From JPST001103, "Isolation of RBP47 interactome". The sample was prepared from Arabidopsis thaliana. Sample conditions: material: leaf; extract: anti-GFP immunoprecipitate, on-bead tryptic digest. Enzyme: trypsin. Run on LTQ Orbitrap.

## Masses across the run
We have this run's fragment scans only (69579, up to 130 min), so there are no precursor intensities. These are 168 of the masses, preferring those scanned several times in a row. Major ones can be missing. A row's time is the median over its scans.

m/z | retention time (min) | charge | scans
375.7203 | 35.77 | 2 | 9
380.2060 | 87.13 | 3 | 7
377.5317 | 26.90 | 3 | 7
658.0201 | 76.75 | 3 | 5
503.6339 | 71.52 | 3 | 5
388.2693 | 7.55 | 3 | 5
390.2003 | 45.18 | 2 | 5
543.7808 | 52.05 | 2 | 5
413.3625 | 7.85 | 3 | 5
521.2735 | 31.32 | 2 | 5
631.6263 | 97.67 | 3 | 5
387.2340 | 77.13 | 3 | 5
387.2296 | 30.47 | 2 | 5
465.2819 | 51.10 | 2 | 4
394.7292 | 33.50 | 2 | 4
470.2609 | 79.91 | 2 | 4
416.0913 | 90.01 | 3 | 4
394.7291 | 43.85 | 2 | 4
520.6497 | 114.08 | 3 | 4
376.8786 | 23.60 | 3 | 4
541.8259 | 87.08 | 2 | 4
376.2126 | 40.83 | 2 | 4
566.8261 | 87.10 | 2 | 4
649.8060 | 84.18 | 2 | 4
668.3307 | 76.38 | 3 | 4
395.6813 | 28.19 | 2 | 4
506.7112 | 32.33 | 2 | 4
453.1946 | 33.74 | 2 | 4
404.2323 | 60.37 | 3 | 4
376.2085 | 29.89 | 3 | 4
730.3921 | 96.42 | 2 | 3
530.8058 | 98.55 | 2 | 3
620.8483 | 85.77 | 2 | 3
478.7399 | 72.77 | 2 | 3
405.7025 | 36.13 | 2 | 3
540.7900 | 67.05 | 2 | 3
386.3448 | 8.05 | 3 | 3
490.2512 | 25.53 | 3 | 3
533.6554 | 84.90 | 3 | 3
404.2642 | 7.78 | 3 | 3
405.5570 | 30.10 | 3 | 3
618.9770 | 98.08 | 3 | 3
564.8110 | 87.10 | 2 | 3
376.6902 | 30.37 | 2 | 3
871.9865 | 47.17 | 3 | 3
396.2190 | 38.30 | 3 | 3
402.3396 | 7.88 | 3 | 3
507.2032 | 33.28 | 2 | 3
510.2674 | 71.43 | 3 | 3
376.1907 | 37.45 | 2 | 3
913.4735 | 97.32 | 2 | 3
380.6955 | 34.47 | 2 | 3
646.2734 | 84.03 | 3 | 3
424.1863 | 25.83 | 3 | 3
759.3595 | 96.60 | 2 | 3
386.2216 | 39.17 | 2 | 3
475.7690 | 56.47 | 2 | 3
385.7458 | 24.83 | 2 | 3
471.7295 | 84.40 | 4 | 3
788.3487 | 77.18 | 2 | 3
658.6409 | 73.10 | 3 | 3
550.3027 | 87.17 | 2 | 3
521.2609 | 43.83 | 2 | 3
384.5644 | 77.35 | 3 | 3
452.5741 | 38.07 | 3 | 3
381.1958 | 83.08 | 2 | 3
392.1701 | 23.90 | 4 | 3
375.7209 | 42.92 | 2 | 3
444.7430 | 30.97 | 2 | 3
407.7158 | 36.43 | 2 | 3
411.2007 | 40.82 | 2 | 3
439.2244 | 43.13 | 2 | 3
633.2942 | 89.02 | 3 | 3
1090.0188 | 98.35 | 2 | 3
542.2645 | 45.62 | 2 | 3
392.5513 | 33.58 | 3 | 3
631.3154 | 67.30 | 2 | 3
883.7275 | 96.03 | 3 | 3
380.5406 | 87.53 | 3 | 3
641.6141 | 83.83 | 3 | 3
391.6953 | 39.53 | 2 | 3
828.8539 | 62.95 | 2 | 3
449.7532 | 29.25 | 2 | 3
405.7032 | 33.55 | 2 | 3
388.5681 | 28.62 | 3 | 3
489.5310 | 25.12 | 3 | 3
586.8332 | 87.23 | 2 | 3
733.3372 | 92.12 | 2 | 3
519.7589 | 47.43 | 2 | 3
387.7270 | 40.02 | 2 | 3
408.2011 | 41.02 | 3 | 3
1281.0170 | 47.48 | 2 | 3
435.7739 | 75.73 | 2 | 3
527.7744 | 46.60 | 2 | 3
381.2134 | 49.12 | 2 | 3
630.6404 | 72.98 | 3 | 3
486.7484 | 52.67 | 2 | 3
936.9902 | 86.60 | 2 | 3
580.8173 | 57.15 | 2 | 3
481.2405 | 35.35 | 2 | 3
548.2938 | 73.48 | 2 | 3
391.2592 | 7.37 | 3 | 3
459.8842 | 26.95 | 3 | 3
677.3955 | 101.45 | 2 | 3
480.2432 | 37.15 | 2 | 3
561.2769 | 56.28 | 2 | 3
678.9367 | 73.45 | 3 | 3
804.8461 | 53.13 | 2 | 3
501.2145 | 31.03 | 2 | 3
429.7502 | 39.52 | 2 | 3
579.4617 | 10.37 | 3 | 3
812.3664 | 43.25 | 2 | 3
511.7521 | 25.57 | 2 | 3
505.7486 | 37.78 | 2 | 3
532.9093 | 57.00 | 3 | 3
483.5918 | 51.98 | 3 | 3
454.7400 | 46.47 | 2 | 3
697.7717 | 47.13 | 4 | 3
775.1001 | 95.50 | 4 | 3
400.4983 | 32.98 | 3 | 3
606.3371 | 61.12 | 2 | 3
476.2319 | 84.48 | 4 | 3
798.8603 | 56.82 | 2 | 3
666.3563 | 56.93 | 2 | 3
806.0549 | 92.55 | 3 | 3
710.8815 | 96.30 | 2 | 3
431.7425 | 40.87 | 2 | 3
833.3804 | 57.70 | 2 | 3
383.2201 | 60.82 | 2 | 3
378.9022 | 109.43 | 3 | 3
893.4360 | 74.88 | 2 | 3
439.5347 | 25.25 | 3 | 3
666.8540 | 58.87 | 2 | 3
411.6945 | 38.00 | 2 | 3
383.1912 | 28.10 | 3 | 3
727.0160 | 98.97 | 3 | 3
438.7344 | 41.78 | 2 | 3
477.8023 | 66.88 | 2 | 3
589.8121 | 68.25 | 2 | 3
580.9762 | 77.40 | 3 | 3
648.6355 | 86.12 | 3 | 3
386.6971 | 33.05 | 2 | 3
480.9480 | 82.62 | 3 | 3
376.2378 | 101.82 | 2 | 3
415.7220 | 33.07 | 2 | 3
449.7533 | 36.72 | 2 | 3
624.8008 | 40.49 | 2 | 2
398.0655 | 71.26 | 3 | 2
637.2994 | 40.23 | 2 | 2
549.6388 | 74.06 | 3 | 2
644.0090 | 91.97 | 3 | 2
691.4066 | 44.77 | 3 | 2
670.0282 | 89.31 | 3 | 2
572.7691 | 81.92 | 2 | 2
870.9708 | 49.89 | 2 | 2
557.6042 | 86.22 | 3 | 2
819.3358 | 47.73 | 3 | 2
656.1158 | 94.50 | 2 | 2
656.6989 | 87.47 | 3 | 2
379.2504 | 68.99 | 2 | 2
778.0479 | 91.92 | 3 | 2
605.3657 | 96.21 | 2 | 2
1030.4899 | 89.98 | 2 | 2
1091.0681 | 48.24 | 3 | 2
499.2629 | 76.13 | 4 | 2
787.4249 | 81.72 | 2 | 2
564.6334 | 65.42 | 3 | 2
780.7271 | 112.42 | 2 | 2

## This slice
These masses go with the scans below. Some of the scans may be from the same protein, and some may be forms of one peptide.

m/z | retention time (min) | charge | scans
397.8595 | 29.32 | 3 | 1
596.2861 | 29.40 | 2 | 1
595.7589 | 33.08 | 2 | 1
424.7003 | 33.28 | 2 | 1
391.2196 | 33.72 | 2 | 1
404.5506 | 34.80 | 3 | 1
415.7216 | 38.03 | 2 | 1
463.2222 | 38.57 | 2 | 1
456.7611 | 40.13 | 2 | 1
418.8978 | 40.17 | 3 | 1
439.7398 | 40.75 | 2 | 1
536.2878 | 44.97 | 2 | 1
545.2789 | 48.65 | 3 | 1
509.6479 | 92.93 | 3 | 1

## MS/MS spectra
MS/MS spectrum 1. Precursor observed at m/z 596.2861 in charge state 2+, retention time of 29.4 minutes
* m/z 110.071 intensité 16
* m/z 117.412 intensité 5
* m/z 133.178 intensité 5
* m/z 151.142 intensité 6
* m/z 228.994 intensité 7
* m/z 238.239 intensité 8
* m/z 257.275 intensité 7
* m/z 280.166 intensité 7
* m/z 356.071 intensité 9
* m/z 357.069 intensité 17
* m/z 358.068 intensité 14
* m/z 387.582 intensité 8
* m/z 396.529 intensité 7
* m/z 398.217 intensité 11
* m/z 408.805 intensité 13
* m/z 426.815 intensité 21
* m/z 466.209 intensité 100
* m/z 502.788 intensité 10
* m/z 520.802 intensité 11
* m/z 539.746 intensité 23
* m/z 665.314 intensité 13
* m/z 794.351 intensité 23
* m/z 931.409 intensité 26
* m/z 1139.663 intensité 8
Possible sequences:
#1 IFHETSQSDK (probable, 90%)
Protein: Formate--tetrahydrofolate ligase (THFS, Q9SPK5)
Interpreted peaks: 466.209 [y8²⁺], 931.409 [y8], 794.351 [y7], 539.746 [y9²⁺], 110.071 [immonium H], 665.314 [y6], 398.217 [b3]

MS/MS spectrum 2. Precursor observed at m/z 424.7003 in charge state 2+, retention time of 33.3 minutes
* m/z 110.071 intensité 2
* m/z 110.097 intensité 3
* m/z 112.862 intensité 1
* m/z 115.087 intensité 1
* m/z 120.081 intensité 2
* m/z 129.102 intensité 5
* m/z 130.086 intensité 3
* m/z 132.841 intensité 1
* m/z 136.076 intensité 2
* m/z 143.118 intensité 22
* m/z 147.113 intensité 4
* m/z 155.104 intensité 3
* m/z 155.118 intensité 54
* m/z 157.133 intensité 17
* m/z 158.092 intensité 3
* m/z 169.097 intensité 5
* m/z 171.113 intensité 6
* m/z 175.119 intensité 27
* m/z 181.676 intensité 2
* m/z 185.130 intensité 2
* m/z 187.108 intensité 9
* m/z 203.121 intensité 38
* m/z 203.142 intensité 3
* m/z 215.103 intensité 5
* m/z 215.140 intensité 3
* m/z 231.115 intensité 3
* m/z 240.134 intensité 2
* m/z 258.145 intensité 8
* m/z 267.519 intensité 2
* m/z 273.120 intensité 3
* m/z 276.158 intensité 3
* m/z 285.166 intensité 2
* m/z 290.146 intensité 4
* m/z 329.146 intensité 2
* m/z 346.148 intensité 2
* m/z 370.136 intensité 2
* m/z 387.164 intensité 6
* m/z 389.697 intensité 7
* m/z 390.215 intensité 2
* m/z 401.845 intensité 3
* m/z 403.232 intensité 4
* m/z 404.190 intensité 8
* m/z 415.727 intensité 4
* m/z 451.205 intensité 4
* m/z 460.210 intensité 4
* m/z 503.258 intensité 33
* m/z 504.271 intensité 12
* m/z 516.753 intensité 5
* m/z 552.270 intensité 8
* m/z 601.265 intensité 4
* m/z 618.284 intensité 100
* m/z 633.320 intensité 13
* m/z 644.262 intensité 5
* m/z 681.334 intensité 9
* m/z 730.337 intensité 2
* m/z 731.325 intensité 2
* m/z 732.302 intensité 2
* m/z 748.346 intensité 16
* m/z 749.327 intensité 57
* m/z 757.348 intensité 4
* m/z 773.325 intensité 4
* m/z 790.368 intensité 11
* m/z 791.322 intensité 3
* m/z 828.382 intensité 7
Possible sequences:
#1 VMDVNDR (secure, 99%)
Protein: Formate--tetrahydrofolate ligase (THFS, Q9SPK5)
Interpreted peaks: 618.284 [y5], 749.327 [y6], 203.121 [a2], 503.258 [y4], 175.119 [y1], 187.108 [internal DV-CO], 404.190 [y3], 387.164 [y3-NH3], 215.103 [internal DV], 601.265 [y5-NH3], 290.146 [y2], 158.092 [y1-NH3], 231.115 [b2], 273.120 [y2-NH3], 732.302 [y6-NH3], 329.146 [internal DVN]

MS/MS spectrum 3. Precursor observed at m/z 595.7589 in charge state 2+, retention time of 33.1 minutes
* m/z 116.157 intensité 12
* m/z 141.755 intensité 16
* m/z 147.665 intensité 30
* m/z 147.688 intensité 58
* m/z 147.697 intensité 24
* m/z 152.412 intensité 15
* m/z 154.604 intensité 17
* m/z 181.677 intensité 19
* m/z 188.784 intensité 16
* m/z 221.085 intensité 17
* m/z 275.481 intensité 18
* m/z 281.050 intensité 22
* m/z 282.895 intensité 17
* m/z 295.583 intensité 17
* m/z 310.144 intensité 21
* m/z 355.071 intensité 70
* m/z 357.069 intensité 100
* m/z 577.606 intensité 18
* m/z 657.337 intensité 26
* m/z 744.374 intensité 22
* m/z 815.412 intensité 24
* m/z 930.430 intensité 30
Possible sequences:
#1 MEDASAENPAR (probable, 90%)
Protein: hypothetical protein (AT9943_LOCUS16530, A0A7G2F229)
Interpreted peaks: 930.430 [y9], 657.337 [y6], 815.412 [y8], 744.374 [y7]

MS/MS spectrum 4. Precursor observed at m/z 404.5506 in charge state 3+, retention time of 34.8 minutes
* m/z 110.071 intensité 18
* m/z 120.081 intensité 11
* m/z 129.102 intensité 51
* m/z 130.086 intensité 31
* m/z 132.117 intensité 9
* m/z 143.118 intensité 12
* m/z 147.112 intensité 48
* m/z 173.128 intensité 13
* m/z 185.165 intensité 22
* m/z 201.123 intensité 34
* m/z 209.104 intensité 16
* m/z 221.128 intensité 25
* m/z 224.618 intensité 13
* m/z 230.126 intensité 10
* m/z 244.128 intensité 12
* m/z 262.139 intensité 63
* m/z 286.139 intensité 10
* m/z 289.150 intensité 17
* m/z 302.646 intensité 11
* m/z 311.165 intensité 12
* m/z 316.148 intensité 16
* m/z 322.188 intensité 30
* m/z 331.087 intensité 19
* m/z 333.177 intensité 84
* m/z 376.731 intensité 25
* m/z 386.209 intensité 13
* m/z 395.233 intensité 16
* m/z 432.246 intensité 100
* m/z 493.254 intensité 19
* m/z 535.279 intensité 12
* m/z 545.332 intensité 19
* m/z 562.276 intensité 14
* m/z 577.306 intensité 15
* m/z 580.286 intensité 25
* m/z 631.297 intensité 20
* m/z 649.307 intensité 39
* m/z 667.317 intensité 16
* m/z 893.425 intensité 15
Possible sequences:
#1 IAHGNSSIVADK (secure, 99%)
Protein: Formate--tetrahydrofolate ligase (THFS, Q9SPK5)
Interpreted peaks: 432.246 [y4], 333.177 [y3], 262.139 [y2], 129.102 [y1-H2O], 147.112 [y1], 649.307 [b7-H2O], 201.123 [internal SI], 130.086 [y1-NH3], 322.188 [b3], 580.286 [b6], 545.332 [y5], 493.254 [b5], 110.071 [immonium H], 667.317 [b7], 209.104 [internal AH], 316.148 [y3-NH3], 562.276 [b6-H2O], 173.128 [internal SI-CO], 244.128 [y2-H2O], 286.139 [internal VAD]

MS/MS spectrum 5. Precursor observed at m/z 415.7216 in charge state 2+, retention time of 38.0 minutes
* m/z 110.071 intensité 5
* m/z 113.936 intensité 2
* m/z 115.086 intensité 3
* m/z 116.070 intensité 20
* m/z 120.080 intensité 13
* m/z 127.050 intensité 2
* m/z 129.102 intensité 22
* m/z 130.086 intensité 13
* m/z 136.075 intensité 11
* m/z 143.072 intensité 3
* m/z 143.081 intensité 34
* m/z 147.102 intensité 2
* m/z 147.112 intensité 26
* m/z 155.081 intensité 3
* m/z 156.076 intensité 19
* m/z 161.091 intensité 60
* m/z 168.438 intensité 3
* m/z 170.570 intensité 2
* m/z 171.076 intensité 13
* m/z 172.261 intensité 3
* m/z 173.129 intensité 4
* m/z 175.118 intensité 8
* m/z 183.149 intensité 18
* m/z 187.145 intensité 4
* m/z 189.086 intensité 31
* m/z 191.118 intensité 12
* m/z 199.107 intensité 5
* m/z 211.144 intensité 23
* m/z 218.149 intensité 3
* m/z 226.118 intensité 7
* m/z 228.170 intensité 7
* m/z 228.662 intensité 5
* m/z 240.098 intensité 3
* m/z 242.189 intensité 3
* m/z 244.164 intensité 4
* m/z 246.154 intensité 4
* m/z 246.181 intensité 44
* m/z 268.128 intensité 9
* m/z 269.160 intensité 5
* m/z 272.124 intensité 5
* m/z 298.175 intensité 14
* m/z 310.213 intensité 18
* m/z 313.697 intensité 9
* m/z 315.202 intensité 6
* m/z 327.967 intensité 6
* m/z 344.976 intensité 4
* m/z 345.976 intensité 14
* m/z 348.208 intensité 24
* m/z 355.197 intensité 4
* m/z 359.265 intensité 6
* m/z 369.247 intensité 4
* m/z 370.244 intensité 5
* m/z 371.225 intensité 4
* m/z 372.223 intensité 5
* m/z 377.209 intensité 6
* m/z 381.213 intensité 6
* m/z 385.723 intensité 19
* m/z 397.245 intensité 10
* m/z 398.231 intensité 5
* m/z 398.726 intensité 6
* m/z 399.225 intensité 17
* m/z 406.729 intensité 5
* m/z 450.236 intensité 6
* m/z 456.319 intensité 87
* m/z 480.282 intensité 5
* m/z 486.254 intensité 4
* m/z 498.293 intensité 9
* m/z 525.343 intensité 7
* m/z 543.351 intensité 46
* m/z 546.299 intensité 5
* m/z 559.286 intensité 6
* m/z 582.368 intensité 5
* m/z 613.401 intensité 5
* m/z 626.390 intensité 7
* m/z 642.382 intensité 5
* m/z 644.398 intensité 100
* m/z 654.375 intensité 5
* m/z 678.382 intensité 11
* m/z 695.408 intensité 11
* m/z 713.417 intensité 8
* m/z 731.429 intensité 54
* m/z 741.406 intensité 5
Possible sequences: none found

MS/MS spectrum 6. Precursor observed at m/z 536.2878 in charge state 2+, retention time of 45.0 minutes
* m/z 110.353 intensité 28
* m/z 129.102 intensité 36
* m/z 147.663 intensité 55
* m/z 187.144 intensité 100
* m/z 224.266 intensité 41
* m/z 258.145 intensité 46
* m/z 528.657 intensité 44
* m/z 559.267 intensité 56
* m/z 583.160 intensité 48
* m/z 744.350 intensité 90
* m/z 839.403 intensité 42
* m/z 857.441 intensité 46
Possible sequences:
#1 ITIGQGPEEK (probable, 90%)
Protein: Formate--tetrahydrofolate ligase (THFS, Q9SPK5)
Interpreted peaks: 187.144 [a2], 744.350 [y7], 559.267 [y5], 258.145 [y2-H2O], 857.441 [y8], 129.102 [y1-H2O]

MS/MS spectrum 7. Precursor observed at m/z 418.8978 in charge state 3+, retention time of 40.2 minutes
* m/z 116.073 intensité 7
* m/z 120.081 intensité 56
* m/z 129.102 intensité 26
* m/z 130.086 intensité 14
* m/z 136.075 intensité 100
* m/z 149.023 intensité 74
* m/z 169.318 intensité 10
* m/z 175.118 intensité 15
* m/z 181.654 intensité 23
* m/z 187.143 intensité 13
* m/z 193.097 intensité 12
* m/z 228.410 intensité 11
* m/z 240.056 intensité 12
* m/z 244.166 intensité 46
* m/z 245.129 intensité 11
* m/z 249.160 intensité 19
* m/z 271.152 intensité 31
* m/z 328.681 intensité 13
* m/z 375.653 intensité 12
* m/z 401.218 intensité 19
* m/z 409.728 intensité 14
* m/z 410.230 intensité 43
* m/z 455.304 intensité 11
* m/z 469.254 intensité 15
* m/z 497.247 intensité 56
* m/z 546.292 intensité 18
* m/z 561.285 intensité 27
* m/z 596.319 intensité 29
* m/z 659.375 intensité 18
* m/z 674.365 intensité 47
Possible sequences:
#1 RNPEVLNSTPK (probable, 90%)
Protein: Pyruvate dehydrogenase E1 component subunit alpha (AT9943_LOCUS7, A0A7G2DRX4)
Interpreted peaks: 497.247 [b4], 244.166 [y2], 271.152 [b2], 596.319 [b5], 129.102 [y1-H2O], 546.292 [y5], 659.375 [y6], 469.254 [a4], 130.086 [y1-NH3]

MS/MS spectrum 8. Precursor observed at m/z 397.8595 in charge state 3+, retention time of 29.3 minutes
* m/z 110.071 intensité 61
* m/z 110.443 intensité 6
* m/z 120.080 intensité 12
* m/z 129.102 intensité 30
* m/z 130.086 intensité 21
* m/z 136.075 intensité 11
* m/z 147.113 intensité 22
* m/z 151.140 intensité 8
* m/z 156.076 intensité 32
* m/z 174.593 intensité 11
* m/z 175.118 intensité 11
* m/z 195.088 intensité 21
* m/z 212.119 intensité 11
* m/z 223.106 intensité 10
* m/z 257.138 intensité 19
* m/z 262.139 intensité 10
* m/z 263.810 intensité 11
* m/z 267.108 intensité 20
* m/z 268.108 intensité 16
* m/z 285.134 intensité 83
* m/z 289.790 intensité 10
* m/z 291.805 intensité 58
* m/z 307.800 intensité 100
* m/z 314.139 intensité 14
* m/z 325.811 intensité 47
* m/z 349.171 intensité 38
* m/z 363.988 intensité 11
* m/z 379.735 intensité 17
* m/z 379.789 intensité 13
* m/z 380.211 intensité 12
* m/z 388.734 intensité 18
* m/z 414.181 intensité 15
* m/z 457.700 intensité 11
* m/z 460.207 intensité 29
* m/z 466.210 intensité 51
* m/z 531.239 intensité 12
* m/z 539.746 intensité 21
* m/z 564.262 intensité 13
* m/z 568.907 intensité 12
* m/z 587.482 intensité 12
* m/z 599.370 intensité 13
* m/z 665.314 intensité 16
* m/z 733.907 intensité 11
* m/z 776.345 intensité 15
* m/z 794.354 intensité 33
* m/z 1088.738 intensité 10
The same neutral mass as scan 1, in a different charge state and at about the same time. The peaks in common include that scan's y6, y7, y8²⁺ and y9²⁺.
Possible sequences:
#1 IFHETSQSDK (secure, 99%)
Protein: Formate--tetrahydrofolate ligase (THFS, Q9SPK5)
Interpreted peaks: 110.071 [immonium H], 466.210 [y8²⁺], 349.171 [y3], 794.354 [y7], 129.102 [y1-H2O], 460.207 [y4-NH3], 147.113 [y1], 130.086 [y1-NH3], 539.746 [y9²⁺], 665.314 [y6], 776.345 [y7-H2O], 414.181 [internal FHE], 564.262 [y5], 120.080 [immonium F], 380.211 [b3-H2O], 457.700 [y8-NH3²⁺], 262.139 [y2]

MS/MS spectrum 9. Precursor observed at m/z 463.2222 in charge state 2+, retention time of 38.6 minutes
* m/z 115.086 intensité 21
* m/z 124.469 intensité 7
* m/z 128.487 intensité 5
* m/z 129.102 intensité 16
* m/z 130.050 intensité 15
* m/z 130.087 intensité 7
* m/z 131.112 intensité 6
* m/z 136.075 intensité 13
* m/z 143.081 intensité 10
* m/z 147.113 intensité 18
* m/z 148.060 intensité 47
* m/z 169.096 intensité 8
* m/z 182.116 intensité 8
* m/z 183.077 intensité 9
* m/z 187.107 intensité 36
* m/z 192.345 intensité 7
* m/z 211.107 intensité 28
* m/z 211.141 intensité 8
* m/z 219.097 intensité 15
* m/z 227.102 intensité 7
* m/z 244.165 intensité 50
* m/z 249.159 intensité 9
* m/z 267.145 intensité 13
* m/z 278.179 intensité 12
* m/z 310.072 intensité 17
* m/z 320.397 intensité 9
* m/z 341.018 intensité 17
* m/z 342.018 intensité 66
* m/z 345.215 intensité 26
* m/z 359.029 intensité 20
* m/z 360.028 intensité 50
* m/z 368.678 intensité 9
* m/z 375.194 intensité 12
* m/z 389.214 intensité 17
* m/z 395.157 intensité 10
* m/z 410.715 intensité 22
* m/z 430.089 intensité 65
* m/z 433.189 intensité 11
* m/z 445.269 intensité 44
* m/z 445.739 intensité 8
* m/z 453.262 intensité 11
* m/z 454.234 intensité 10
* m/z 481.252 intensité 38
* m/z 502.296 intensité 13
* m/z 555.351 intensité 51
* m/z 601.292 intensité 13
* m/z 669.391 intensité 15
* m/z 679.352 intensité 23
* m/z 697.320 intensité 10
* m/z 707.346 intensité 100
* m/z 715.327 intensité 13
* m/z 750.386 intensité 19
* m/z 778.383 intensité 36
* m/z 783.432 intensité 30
Possible sequences: no confident match

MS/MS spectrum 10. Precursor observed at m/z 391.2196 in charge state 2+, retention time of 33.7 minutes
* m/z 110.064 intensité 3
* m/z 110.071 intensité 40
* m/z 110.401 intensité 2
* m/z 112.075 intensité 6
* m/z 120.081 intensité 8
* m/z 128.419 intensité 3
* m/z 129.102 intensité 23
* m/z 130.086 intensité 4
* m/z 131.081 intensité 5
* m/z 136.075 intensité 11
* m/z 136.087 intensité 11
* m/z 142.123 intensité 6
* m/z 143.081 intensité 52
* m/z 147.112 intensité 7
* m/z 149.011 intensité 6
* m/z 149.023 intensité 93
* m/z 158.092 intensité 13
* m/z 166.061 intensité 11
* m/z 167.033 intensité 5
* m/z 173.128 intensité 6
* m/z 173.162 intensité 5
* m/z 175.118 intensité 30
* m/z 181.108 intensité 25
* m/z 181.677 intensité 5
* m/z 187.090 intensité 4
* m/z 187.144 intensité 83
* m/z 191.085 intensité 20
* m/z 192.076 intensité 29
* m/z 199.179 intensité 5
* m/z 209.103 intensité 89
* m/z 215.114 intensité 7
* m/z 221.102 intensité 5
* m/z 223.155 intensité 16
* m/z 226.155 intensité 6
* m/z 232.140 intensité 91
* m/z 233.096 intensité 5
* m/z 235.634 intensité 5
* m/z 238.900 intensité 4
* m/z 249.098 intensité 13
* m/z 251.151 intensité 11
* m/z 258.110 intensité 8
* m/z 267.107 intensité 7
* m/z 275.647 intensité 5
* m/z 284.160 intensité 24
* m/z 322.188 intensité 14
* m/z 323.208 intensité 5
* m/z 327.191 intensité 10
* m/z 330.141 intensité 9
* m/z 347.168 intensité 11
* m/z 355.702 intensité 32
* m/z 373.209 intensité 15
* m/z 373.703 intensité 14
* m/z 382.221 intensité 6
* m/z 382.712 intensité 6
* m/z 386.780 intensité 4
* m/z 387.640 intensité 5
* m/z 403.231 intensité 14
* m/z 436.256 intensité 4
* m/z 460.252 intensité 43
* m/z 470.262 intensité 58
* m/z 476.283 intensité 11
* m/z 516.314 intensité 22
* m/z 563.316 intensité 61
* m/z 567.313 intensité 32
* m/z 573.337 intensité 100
Possible sequences:
#1 AHLLDGR (secure, 99%)
Protein: 26S proteasome non-ATPase regulatory subunit 2 homolog A (RPN1A, Q9SIV2) (or a close relative)
Interpreted peaks: 573.337 [y5], 232.140 [y2], 209.103 [b2], 460.252 [y4], 110.071 [immonium H], 355.702 [y6²⁺], 175.118 [y1], 181.108 [a2], 322.188 [b3], 158.092 [y1-NH3], 347.168 [y3], 330.141 [y3-NH3], 215.114 [y2-NH3]

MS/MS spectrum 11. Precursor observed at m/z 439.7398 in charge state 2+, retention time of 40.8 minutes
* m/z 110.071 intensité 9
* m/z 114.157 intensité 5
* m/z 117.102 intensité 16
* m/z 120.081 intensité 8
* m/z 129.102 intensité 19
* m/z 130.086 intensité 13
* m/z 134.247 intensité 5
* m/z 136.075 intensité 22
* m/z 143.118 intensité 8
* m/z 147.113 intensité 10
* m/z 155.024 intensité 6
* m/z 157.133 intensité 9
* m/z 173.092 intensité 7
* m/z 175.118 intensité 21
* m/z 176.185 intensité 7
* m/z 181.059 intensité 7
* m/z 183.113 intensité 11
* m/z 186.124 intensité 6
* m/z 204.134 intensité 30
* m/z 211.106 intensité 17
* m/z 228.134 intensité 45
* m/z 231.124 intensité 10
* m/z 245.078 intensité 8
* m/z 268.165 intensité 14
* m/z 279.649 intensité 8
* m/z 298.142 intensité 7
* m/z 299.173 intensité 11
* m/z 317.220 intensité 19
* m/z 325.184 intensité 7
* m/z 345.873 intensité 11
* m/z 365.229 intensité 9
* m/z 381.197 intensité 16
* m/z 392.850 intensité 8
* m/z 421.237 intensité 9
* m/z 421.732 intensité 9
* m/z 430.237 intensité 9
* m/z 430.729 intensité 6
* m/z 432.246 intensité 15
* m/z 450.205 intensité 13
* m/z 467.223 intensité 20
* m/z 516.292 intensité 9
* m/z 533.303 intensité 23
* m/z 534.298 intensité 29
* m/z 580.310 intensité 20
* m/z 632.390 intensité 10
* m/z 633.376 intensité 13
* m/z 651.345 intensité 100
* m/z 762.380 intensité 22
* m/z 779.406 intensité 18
Possible sequences:
#1 VQAIYER (secure, 98%)
Protein: hypothetical protein (AT9943_LOCUS16530, A0A7G2F229)
Interpreted peaks: 651.345 [y5], 228.134 [b2], 136.075 [immonium Y], 762.380 [y6-NH3], 175.118 [y1], 580.310 [y4], 467.223 [y3], 779.406 [y6], 211.106 [b2-NH3], 381.197 [y6-H2O²⁺], 450.205 [y3-NH3], 299.173 [b3], 430.729 [prec-H2O²⁺]

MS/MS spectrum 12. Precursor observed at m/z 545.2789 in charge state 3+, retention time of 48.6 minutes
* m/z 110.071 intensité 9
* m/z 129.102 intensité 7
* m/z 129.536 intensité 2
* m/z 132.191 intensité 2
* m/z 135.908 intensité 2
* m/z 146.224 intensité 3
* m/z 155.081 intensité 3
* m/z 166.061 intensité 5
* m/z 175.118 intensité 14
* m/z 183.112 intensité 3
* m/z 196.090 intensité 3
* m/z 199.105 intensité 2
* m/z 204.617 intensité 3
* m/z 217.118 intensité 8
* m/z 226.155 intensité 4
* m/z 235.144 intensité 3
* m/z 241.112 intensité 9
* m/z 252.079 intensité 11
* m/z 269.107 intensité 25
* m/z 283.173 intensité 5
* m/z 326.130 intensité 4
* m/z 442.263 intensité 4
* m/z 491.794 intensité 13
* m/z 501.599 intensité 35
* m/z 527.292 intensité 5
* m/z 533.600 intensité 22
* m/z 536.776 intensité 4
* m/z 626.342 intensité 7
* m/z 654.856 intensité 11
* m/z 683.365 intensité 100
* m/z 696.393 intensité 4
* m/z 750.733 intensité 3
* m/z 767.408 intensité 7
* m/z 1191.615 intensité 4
Possible sequences:
#1 MHGGGPDVVAGRPLDR (probable, 90%)
Protein: Formate--tetrahydrofolate ligase (THFS, Q9SPK5)
Interpreted peaks: 683.365 [y14²⁺], 501.599 [y15³⁺], 269.107 [b2], 175.118 [y1], 491.794 [y9²⁺], 654.856 [y13²⁺], 110.071 [immonium H], 241.112 [a2], 767.408 [y7-NH3], 626.342 [y12²⁺], 442.263 [y8²⁺], 326.130 [b3], 155.081 [internal GP]

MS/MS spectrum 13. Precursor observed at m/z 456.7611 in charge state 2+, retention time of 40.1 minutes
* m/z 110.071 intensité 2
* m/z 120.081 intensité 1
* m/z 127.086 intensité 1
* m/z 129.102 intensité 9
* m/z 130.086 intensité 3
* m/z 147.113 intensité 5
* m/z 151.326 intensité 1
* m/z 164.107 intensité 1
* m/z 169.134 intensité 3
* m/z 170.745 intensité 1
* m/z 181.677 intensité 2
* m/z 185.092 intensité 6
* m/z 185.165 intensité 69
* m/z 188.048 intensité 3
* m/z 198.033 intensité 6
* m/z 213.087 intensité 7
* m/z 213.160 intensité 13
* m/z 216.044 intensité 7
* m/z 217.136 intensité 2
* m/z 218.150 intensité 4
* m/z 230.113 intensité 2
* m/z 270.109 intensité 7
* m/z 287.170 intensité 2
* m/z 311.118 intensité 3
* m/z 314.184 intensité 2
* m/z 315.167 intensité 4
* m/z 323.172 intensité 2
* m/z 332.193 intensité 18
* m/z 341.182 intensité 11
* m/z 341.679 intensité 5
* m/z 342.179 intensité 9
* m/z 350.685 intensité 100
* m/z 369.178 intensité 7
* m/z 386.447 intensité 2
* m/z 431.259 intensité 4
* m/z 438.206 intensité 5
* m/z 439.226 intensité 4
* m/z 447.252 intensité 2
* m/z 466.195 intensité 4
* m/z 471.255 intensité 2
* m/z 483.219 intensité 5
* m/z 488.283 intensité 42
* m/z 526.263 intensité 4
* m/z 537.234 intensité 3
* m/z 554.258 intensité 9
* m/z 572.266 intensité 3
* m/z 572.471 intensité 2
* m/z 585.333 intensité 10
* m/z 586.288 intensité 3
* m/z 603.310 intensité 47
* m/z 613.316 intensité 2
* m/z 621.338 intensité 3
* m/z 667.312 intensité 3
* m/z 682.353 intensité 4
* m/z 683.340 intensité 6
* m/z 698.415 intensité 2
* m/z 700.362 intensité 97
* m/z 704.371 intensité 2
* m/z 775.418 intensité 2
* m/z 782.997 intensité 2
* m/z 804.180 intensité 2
Possible sequences:
#1 IVPDGVNAK (secure, 99%)
Protein: Large ribosomal subunit protein uL16x (RPL10C, Q93W22) (or a close relative)
Interpreted peaks: 350.685 [y7²⁺], 700.362 [y7], 185.165 [a2], 603.310 [y6], 488.283 [y5], 332.193 [y3], 213.160 [b2], 129.102 [y1-H2O], 554.258 [internal PDGVNA], 342.179 [internal GVNA], 213.087 [internal PD], 369.178 [internal VPDG], 270.109 [internal PDG], 683.340 [y7-NH3], 185.092 [internal PD-CO], 341.679 [y7-H2O²⁺], 483.219 [internal PDGVN], 147.113 [y1], 218.150 [y2], 315.167 [y3-NH3], 431.259 [y4], 682.353 [y7-H2O], 130.086 [y1-NH3], 586.288 [y6-NH3], 471.255 [y5-NH3], 314.184 [y3-H2O]

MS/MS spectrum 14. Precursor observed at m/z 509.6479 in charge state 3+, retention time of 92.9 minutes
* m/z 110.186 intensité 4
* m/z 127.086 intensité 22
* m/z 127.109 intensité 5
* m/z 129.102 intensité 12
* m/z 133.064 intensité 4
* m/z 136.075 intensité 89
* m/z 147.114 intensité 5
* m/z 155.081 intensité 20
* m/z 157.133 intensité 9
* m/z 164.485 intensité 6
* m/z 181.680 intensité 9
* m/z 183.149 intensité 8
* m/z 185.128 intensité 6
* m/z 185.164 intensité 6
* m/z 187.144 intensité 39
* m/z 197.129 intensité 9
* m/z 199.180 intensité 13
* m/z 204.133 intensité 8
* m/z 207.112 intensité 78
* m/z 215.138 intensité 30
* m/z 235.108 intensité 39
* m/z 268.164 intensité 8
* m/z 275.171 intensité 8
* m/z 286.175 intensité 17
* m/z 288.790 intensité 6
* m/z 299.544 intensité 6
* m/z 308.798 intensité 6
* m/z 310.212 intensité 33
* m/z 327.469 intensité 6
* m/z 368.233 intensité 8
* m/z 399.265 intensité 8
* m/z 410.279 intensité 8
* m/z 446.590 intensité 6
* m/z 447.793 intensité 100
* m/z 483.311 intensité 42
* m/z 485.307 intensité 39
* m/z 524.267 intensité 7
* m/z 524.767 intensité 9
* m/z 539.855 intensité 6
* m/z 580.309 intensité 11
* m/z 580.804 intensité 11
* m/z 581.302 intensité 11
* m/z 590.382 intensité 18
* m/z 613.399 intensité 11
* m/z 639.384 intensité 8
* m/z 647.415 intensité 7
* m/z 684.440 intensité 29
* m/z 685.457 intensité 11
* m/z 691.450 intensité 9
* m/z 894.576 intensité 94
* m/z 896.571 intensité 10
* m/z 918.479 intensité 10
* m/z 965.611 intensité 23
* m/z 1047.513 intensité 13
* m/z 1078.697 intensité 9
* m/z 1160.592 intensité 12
Possible sequences:
#1 YAITLAPIAKPLAGK (secure, 99%)
Protein: H/ACA ribonucleoprotein complex subunit 2-like protein (At5g08180, Q9LEY9)
Interpreted peaks: 447.793 [y9²⁺], 894.576 [y9], 136.075 [immonium Y], 207.112 [a2], 483.311 [y10²⁺], 235.108 [b2], 485.307 [y5], 187.144 [internal IT-CO], 215.138 [internal IT], 684.440 [y7], 965.611 [y10], 590.382 [y12²⁺], 286.175 [internal AIT], 129.102 [y1-H2O], 613.399 [y6], 197.129 [internal IT-H2O], 1078.697 [y11], 157.133 [internal AI-CO], 410.279 [internal PIAK], 268.164 [internal AIT-H2O], 204.133 [y2], 399.265 [y8²⁺], 275.171 [y3], 539.855 [y11²⁺], 185.128 [internal AI], 147.114 [y1]

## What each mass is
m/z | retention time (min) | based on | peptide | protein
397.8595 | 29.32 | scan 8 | IFHETSQSDK | THFS
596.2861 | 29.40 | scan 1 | IFHETSQSDK | THFS
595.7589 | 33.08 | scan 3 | MEDASAENPAR | hypothetical protein (A0A7G2F229)
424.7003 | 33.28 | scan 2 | VMDVNDR | THFS
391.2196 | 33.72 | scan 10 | AHLLDGR | RPN1A (or a close relative)
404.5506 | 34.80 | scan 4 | IAHGNSSIVADK | THFS
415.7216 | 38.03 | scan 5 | unassigned | -
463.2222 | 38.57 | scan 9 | unassigned | -
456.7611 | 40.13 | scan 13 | IVPDGVNAK | RPL10C (or a close relative)
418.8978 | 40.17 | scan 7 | RNPEVLNSTPK | Pyruvate dehydrogenase E1 component subunit alpha (A0A7G2DRX4)
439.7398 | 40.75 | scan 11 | VQAIYER | hypothetical protein (A0A7G2F229)
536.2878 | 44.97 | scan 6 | ITIGQGPEEK | THFS
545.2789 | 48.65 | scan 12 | MHGGGPDVVAGRPLDR | THFS
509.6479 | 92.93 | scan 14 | YAITLAPIAKPLAGK | At5g08180

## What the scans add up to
- Scans 1, 2, 4, 6, 8 and 12: 5 peptides of Formate--tetrahydrofolate ligase (THFS, Q9SPK5). These scans cover residues 162-171, 232-238, 243-252, 341-352 and 405-420 of its 634 residues.
- Scans 3 and 11: 2 peptides of hypothetical protein (AT9943_LOCUS16530, A0A7G2F229). These scans cover residues 16-26 and 313-319 of its 828 residues.